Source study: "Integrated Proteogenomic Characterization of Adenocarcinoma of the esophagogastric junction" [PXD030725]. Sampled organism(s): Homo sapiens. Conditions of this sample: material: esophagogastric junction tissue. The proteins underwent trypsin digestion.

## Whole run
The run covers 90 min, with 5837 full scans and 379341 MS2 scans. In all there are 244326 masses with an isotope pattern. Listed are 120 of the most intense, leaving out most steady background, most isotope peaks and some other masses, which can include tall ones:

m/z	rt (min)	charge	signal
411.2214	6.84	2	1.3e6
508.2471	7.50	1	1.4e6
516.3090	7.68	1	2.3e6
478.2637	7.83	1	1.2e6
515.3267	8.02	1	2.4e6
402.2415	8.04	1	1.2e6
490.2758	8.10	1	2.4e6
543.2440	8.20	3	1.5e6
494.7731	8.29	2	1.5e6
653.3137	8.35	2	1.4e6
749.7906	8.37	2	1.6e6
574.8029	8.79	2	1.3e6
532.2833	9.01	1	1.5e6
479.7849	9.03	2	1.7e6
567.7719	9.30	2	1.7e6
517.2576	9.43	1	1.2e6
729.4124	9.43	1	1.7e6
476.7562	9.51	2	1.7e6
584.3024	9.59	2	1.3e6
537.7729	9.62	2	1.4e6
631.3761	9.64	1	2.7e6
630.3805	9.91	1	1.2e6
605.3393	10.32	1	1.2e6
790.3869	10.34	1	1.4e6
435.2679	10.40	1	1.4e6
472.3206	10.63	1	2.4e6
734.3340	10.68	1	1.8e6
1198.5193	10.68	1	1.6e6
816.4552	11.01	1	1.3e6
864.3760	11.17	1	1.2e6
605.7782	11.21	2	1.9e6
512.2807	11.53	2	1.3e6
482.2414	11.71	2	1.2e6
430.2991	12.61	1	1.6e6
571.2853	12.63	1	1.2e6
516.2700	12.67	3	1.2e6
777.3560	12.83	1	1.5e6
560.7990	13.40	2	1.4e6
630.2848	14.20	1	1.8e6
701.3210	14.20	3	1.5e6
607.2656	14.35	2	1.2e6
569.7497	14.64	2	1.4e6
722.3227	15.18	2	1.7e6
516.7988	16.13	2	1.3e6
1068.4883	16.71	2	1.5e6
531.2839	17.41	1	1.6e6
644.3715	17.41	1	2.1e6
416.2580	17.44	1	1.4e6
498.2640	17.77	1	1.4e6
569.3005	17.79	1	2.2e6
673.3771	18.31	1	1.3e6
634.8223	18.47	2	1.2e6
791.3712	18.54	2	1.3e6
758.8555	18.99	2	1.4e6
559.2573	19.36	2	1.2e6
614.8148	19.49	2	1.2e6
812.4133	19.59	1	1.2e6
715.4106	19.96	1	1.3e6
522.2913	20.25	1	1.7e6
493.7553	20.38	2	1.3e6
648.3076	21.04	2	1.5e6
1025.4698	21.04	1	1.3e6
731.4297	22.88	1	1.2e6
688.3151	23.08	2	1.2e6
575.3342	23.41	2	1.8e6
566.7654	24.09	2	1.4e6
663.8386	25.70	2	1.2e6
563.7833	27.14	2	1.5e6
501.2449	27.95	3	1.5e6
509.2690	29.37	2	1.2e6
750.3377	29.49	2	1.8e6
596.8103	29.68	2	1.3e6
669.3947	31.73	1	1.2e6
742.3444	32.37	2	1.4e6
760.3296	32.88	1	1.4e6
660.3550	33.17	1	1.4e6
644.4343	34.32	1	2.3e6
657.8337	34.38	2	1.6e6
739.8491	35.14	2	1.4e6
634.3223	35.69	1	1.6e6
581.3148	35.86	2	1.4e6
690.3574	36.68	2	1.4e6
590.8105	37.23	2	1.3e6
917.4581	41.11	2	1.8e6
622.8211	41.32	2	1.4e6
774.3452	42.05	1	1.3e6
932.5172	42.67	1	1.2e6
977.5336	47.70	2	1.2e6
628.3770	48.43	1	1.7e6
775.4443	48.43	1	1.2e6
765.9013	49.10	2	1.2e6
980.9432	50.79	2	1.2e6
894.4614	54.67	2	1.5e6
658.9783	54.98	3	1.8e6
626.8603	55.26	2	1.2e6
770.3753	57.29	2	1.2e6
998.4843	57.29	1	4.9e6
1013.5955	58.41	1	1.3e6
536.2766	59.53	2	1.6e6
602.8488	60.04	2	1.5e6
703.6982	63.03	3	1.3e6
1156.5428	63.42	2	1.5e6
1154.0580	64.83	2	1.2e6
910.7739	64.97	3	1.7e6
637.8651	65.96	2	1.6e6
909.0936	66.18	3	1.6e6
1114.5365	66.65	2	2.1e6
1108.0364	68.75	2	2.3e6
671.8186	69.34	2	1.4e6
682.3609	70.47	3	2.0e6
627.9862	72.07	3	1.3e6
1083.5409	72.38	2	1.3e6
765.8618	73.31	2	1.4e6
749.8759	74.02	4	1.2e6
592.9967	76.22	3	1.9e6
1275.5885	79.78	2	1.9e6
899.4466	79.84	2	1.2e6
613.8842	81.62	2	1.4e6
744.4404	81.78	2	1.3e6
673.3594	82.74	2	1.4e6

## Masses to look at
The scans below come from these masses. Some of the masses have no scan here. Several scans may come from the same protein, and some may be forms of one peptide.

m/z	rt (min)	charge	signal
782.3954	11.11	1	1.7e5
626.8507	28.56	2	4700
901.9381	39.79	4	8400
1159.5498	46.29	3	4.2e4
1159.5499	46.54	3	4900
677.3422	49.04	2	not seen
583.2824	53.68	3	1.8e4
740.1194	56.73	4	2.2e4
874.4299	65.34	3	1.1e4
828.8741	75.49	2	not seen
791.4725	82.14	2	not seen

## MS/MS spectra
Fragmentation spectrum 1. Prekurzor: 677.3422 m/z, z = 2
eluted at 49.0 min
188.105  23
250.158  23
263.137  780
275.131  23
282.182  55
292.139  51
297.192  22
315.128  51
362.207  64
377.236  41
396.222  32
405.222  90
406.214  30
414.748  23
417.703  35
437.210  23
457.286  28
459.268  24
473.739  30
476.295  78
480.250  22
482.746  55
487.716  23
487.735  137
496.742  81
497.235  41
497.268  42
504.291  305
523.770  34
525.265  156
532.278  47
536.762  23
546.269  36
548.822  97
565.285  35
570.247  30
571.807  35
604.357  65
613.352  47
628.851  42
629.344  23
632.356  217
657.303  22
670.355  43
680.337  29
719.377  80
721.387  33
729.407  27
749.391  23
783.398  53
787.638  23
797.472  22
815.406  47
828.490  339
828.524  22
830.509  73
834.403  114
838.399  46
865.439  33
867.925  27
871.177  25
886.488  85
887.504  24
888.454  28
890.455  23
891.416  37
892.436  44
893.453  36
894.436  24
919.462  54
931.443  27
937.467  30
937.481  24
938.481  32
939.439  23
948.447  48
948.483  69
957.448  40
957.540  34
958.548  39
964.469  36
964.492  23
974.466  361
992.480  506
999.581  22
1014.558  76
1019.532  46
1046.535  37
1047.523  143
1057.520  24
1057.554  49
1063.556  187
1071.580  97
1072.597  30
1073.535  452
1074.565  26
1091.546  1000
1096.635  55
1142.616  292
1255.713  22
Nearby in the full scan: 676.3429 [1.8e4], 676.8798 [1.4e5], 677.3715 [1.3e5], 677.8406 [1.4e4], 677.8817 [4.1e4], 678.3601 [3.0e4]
Suggested sequence: GPHLVQSDGTVPF
Confidence: very high, 99%
Protein: Protein ERGIC-53 (LMAN1, P49257)
Annotated peaks: y2 at 263.137; y3 at 362.207; b3 at 292.139; b4 at 405.222; b5 at 504.291; b6 at 632.356; b7 at 719.377; b8 at 834.403; b8^2 at 417.703; b9 at 891.416; b10 at 992.480; b10^2 at 496.742; b11 at 1091.546; b11^2 at 546.269; y9-H2O at 931.443; b9-H2O^2 at 437.210; b10-H2O at 974.466; b10-H2O^2 at 487.735; b11-H2O at 1073.535; a5 at 476.295; a6 at 604.357

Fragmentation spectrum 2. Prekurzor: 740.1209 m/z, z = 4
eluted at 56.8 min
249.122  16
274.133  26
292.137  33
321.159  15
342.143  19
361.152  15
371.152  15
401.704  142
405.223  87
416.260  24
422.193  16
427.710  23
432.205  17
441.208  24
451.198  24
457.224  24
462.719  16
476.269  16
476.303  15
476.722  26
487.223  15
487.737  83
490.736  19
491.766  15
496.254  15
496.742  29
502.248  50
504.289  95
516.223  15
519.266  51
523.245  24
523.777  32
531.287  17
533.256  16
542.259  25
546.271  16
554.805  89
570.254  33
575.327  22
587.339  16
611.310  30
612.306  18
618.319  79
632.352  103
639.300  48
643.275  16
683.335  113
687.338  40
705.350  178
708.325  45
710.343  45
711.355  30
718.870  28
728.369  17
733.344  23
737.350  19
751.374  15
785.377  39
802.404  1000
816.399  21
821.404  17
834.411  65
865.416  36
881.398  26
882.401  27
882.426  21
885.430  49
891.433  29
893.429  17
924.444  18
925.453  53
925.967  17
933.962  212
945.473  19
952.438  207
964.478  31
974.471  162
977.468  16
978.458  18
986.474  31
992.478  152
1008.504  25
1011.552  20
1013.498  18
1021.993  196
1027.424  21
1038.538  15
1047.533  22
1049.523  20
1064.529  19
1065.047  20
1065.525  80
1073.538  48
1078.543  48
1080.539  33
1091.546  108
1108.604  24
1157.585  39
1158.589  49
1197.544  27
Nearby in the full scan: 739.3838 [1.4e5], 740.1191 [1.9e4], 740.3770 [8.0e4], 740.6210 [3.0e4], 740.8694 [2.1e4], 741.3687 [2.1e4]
Compared with scan 1, the neutral mass is about 1603.78 Da heavier. Shared peaks include scan 1's b5, b6, b8, b9, b10, b10^2, b11 and b11^2.
Suggested sequence: GPHLVQSDGTVPFWAHAGNAIPSSDQIR
Confidence: very high, 99%
Protein: Protein ERGIC-53 (LMAN1, P49257)
Annotated peaks: y3 at 416.260; y4 at 531.287; y5 at 618.319; y6 at 705.350; y7 at 802.404; y7^2 at 401.704; y11 at 1157.585; y14^2 at 718.870; y16^2 at 885.430; y17^2 at 933.962; b3 at 292.137; b4 at 405.223; b5 at 504.289; b6 at 632.352; b8 at 834.411; b9 at 891.433; b10 at 992.478; b10^2 at 496.742; b11 at 1091.546; b11^2 at 546.271; b16^2 at 865.416; b19^2 at 986.474; b20^2 at 1021.993; b21^2 at 1078.543; y6-H2O at 687.338; y7-NH3 at 785.377; y14-NH3^2 at 710.343; y17-NH3^2 at 925.453; b3-H2O at 274.133; b8-H2O at 816.399; b10-H2O at 974.471; b10-H2O^2 at 487.737; b11-H2O at 1073.538; b19-H2O^2 at 977.468; a10 at 964.478; internal PHLVQ at 575.327; internal PFWAH at 639.300; y11 isotope at 1158.589

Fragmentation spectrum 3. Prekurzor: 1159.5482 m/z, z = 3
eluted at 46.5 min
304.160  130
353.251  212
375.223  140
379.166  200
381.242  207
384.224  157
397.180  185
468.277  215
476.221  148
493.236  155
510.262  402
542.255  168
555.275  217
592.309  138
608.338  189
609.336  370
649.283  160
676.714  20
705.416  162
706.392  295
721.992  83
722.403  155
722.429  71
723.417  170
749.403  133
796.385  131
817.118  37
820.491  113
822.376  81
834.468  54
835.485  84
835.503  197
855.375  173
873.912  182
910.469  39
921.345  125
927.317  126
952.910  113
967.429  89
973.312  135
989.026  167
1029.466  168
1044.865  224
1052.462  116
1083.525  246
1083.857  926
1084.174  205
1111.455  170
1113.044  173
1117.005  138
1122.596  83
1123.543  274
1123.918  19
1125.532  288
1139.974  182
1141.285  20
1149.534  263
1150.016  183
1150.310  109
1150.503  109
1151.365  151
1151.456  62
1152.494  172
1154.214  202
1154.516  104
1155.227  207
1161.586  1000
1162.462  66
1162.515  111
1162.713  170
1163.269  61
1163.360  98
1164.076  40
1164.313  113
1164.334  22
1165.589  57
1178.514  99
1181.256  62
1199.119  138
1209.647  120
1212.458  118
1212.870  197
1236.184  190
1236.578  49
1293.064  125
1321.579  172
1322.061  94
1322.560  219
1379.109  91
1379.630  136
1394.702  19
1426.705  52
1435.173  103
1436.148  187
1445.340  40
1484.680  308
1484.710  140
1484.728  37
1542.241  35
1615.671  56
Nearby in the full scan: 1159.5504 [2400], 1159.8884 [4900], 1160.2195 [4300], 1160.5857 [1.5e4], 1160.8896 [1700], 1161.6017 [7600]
Suggested sequence: NNPAIVIIGNNGQIHYDHQNDGASQALASC(cam)Q(deam)R
Confidence: low, 50%
Other contenders: NNPAIVIIGNNGQIHYDHQNDGASQ(deam)ALASC(cam)QR (very low, 25%)
The doubt is over which residue is modified.
Protein: Protein ERGIC-53 (LMAN1, P49257), if the peptide is right
Annotated peaks, assuming the first: y2 at 304.160; y11 at 1149.534; y15^2 at 822.376; y20^2 at 1150.503; y23^2 at 1293.064; y24^2 at 1321.579; y30^3 at 1083.525; b4 at 397.180; b5 at 510.262; b6 at 609.336; b7 at 722.429; b8 at 835.503; y17-NH3^2 at 952.910; b4-H2O at 379.166; b5-NH3 at 493.236; b6-NH3 at 592.309

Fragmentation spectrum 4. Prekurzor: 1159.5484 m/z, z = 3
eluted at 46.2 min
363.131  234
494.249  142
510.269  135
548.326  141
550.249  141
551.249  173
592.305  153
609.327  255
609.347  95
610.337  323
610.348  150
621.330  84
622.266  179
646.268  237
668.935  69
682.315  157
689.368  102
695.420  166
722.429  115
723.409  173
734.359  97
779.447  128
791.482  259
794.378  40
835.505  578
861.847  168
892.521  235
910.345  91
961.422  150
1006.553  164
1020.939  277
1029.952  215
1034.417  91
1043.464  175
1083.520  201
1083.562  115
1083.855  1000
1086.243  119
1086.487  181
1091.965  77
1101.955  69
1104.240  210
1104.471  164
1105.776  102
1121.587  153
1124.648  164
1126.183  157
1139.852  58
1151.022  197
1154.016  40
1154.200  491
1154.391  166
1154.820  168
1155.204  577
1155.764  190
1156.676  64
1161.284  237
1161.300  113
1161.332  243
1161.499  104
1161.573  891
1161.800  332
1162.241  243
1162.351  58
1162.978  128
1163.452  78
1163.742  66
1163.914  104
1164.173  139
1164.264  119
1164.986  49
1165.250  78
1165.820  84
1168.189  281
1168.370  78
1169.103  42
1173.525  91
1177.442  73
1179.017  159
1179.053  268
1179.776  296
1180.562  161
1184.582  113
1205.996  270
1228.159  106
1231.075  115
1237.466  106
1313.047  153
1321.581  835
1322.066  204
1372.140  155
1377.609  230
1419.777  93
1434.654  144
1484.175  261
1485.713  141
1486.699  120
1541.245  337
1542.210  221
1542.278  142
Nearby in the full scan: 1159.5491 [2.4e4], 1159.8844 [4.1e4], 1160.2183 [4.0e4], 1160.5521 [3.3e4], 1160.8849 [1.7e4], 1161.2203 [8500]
Suggested sequence: NNPAIVIIGNNGQIHYDHQ(deam)NDGASQALASC(cam)QR
Confidence: low, 60%
Other contenders: NNPAIVIIGNN(deam)GQIHYDHQNDGASQALASC(cam)QR (very low, 10%); NNPAIVIIGNNGQIHYDHQN(deam)DGASQALASC(cam)QR (very low, 5%)
The doubt is over which residue is modified.
Protein: Protein ERGIC-53 (LMAN1, P49257), if the peptide is right
Annotated peaks, assuming the first: y4 at 550.249; y6 at 734.359; y13 at 1377.609; y17^2 at 961.422; y18^2 at 1029.952; y19^2 at 1086.487; y21^2 at 1179.017; y24^2 at 1321.581; y26^2 at 1434.654; y27^2 at 1484.175; y30^3 at 1083.520; b5 at 510.269; b6 at 609.327; b7 at 722.429; b8 at 835.505; b9 at 892.521; b10 at 1006.553; b26^2 at 1372.140; y18-H2O^2 at 1020.939; y24-NH3^2 at 1313.047; b6-NH3 at 592.305

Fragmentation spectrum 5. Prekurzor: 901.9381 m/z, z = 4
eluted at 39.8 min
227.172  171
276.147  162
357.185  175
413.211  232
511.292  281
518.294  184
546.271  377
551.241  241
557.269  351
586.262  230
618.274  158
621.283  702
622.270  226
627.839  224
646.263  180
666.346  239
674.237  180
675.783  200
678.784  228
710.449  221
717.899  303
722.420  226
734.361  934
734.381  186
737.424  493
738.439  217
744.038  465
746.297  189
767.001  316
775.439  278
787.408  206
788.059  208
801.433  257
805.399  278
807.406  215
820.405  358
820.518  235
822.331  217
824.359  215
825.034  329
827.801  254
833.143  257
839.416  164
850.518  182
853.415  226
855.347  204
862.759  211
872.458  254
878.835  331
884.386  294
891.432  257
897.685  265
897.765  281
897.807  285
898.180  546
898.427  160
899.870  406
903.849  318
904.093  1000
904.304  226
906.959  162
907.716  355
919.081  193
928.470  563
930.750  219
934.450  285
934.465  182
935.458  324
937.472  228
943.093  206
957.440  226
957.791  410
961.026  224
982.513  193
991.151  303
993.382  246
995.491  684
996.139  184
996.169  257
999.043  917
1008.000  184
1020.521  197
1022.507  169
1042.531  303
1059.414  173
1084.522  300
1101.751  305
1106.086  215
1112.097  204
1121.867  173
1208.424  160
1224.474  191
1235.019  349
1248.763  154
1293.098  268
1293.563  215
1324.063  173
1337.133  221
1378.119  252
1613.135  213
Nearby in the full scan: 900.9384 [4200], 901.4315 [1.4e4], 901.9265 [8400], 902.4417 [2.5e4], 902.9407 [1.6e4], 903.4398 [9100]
Suggested sequence: KNNPAIVIIGNN(deam)GQIHYDHQNDGASQALASC(cam)QR
Confidence: very low, 30%
Other contenders: KNNPAIVIIGNNGQIHYDHQNDGASQ(deam)ALASC(cam)QR (very low, 5%); KNNPAIVIIGN(deam)NGQIHYDHQNDGASQALASC(cam)QR (very low, 5%)
The doubt is over which residue is modified.
Protein: Protein ERGIC-53 (LMAN1, P49257), if the peptide is right
Annotated peaks, assuming the first: y5 at 621.283; y6 at 734.361; y7 at 805.399; y10^2 at 546.271; y20^3 at 767.001; y22^3 at 824.359; y25^2 at 1378.119; y25^3 at 919.081; b3 at 357.185; b7 at 737.424; b8 at 850.518; b14^2 at 717.899; b25^3 at 891.432; b27^3 at 957.791; b28^3 at 995.491; p-NH3^4 at 897.685

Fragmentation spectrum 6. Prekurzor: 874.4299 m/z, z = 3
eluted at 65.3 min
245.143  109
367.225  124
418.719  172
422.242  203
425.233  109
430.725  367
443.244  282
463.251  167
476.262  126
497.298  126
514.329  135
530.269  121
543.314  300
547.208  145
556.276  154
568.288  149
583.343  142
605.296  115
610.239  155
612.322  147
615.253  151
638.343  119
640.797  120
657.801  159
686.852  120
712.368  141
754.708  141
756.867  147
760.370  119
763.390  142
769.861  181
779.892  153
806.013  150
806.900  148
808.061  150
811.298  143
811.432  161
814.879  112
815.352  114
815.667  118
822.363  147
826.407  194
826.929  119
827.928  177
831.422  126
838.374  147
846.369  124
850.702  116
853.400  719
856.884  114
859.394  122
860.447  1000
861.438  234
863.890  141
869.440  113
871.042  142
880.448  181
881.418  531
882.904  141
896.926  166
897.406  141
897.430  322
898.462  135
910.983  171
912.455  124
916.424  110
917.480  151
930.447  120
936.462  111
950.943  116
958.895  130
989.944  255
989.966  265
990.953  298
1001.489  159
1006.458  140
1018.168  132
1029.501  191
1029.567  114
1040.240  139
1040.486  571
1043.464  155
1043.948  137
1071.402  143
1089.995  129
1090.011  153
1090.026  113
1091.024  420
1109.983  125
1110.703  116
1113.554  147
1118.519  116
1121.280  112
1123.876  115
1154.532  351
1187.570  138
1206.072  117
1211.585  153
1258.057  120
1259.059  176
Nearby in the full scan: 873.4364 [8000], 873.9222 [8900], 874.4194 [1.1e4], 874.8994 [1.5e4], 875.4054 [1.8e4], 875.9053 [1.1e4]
Suggested sequence: LSLEVTWSPFDKDDQPSAASSVNK
Confidence: high, 90%
Protein: Rho family-interacting cell polarization regulator 1 (RIPOR1, Q6ZS17)
Annotated peaks: y8 at 763.390; y9 at 860.447; y9^2 at 430.725; y16^2 at 853.400; y17^2 at 896.926; y18^2 at 989.966; y19^2 at 1040.486; y20^2 at 1090.026; y21^2 at 1154.532; b4 at 443.244; b15^2 at 881.418; b4-H2O at 425.233; b7-H2O at 811.432; b8-H2O at 898.462; y17^2 isotope at 897.430

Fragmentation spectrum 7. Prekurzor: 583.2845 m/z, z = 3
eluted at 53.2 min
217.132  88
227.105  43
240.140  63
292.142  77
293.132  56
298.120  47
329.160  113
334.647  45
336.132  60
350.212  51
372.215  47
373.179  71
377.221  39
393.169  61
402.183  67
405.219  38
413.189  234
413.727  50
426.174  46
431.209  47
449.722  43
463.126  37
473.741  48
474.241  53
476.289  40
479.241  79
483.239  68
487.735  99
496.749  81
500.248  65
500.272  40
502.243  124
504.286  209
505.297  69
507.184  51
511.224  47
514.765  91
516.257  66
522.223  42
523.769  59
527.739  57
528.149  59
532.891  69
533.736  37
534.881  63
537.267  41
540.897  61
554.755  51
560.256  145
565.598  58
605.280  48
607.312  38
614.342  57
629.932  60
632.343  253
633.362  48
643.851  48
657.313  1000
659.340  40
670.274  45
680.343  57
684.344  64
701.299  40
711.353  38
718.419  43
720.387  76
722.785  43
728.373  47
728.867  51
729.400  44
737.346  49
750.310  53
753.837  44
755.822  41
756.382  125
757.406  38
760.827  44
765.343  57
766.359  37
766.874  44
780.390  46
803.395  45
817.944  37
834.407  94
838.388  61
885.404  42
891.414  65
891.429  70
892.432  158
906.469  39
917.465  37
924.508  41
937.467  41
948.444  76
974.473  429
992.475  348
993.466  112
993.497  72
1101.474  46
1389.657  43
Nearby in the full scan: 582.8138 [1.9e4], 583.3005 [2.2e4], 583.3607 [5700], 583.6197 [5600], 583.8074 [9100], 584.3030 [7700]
Against scan 1, the neutral mass is about 394.16 Da heavier. Shared peaks include scan 1's b3, b4, b5, b6, b8, b9, b10 and b10^2. Moved by the same mass: scan 1's y2 to 657.313 (y5 here), y3 to 756.382 (y6 here).
Suggested sequence: GPHLVQSDGTVPFWAH
Confidence: very high, 99%
Protein: Protein ERGIC-53 (LMAN1, P49257)
Annotated peaks: y3 at 413.189; y4 at 560.256; y5 at 657.313; y5^2 at 329.160; y6 at 756.382; y13^2 at 728.867; b3 at 292.142; b4 at 405.219; b5 at 504.286; b6 at 632.343; b8 at 834.407; b9 at 891.429; b10 at 992.475; b10^2 at 496.749; b6-H2O at 614.342; b10-H2O at 974.473; b10-H2O^2 at 487.735; b11-H2O^2 at 537.267; b13-H2O^2 at 659.340; internal PFW at 431.209; internal PFWA at 502.243

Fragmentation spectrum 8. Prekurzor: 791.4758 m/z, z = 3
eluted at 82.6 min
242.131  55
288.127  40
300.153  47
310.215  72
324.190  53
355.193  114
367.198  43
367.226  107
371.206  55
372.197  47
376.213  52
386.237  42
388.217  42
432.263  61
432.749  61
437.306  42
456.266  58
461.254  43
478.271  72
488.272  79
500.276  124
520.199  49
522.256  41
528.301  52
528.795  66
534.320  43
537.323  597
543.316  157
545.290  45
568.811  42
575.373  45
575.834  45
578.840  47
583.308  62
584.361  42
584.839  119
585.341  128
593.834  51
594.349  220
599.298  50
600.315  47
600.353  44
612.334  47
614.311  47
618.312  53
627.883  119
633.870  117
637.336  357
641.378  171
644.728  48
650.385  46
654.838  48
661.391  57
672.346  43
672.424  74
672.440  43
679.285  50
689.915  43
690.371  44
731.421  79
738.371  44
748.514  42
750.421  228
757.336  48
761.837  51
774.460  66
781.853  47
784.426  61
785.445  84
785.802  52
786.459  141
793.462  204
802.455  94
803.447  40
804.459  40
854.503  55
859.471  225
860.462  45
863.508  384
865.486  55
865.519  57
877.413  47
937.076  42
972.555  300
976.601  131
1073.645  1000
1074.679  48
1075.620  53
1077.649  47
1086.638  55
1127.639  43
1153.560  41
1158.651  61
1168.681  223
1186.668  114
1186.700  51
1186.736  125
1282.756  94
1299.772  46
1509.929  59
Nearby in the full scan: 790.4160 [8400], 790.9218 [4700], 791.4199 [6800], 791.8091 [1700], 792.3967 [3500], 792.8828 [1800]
Suggested sequence: KWTTTALGLLTIPIIIHPIDR
Confidence: very high, 99%
Protein: Mitochondrial fission process protein 1 (MTFP1, Q9UDX5)
Annotated peaks: y4 at 500.276; y5 at 637.336; y6 at 750.421; y7 at 863.508; y7^2 at 432.263; y8 at 976.601; y9 at 1073.645; y9^2 at 537.323; y10 at 1186.736; b7 at 802.455; b8 at 859.471; b9 at 972.555; b10^2 at 543.316; b11 at 1186.668; b11^2 at 593.834; b12 at 1299.772; b12^2 at 650.385; b14 at 1509.929; b17^2 at 937.076; y4-NH3^2 at 242.131; y6-NH3^2 at 367.198; b5-H2O at 600.315; b6-NH3 at 672.346; b7-H2O at 784.426; b9-NH3^2 at 478.271; b10-H2O^2 at 534.320; b11-H2O at 1168.681; b11-H2O^2 at 584.839; b11-NH3^2 at 585.341; b12-NH3 at 1282.756; b12-H2O^2 at 641.378; b13-H2O^2 at 689.915; p-NH3^3 at 785.802; p^2 at 1186.700

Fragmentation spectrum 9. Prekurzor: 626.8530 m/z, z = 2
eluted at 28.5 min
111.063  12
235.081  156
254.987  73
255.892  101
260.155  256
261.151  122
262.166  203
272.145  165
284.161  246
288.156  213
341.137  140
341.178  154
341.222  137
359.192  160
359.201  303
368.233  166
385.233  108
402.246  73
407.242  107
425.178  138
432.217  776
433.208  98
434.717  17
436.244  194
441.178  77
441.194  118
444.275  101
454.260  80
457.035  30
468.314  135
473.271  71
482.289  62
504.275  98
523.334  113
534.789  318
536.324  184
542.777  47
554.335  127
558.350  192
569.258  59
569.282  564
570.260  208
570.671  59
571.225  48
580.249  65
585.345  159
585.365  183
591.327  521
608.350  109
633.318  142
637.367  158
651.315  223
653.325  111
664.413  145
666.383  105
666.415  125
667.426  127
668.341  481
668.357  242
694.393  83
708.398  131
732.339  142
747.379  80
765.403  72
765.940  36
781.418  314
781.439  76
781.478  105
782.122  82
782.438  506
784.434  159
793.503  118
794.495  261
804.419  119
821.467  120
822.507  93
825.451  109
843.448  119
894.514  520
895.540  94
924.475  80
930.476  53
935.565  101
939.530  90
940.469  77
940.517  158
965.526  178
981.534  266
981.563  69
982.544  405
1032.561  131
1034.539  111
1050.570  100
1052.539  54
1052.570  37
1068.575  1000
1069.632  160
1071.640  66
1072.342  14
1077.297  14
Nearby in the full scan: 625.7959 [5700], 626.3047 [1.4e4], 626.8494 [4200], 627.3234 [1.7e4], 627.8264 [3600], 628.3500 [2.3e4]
Suggested sequence: ALSSLLVHGNNK
Confidence: very high, 99%
Protein: Rho family-interacting cell polarization regulator 1 (RIPOR1, Q6ZS17)
Annotated peaks: y2 at 261.151; y4 at 432.217; y5 at 569.282; y6 at 668.341; y7 at 781.439; y8 at 894.514; y9 at 981.534; y10 at 1068.575; y10^2 at 534.789; y11^2 at 591.327; b4 at 359.192; b6 at 585.365; b8 at 821.467; y6-NH3 at 651.315; y10-H2O at 1050.570; b4-H2O at 341.178; b5-H2O at 454.260; b7-H2O at 666.415; b8-H2O^2 at 402.246; internal LSS at 288.156

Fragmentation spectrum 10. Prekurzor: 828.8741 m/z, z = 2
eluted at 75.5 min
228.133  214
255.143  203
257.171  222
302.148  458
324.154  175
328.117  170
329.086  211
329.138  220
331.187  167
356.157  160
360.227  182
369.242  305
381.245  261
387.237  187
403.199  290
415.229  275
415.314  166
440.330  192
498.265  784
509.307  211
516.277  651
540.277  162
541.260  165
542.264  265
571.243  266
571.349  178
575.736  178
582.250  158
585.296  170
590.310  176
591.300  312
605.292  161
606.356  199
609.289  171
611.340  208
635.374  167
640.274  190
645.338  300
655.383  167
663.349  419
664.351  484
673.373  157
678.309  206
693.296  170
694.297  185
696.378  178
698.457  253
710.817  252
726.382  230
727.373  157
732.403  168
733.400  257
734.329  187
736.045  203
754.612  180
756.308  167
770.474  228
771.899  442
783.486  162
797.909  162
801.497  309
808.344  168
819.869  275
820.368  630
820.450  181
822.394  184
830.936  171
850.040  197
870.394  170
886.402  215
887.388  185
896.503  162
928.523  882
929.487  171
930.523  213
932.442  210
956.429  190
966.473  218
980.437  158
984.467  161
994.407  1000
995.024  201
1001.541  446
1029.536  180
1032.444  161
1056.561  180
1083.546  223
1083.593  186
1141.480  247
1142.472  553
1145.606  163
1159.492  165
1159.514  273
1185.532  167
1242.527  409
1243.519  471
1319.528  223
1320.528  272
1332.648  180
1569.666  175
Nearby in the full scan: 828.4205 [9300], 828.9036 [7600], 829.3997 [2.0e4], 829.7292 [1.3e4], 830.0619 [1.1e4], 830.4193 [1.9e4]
Suggested sequence: PGFLTFWDQC(cam)TER
Confidence: moderate, 65%
Protein: Rho family-interacting cell polarization regulator 1 (RIPOR1, Q6ZS17), if the peptide is right
Annotated peaks: y5 at 693.296; y7 at 994.407; y8 at 1141.480; y8^2 at 571.243; y9 at 1242.527; y10^2 at 678.309; b3 at 302.148; b4 at 415.229; b5 at 516.277; b6 at 663.349; b5-H2O at 498.265; b6-H2O at 645.338; a4 at 387.237; p-H2O^2 at 819.869; p-NH3^2 at 820.368

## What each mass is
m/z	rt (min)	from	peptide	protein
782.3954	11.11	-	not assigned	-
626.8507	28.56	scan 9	ALSSLLVHGNNK	RIPOR1
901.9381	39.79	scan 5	KNNPAIVIIGNN(deam)GQIHYDHQNDGASQALASC(cam)QR (only a guess)	LMAN1, if the peptide is right
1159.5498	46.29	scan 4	NNPAIVIIGNNGQIHYDHQ(deam)NDGASQALASC(cam)QR (uncertain)	LMAN1, if the peptide is right
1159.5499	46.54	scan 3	NNPAIVIIGNNGQIHYDHQNDGASQALASC(cam)Q(deam)R (uncertain)	LMAN1, if the peptide is right
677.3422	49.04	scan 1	GPHLVQSDGTVPF	LMAN1
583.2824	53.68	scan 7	GPHLVQSDGTVPFWAH	LMAN1
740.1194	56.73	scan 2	GPHLVQSDGTVPFWAHAGNAIPSSDQIR	LMAN1
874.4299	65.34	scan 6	LSLEVTWSPFDKDDQPSAASSVNK	RIPOR1
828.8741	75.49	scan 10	PGFLTFWDQC(cam)TER (uncertain)	RIPOR1, if the peptide is right
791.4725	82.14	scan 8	KWTTTALGLLTIPIIIHPIDR	MTFP1

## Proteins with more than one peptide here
- Scans 1, 2 and 7: 3 peptides of Protein ERGIC-53 (LMAN1, P49257). These scans cover residues 54-81 of its 510 residues. Scans 3, 4 and 5 may belong here too.
- Scans 6 and 9: 2 peptides of Rho family-interacting cell polarization regulator 1 (RIPOR1, Q6ZS17). These scans cover residues 314-337 and 1101-1112 of its 1223 residues. Scan 10 may belong here too.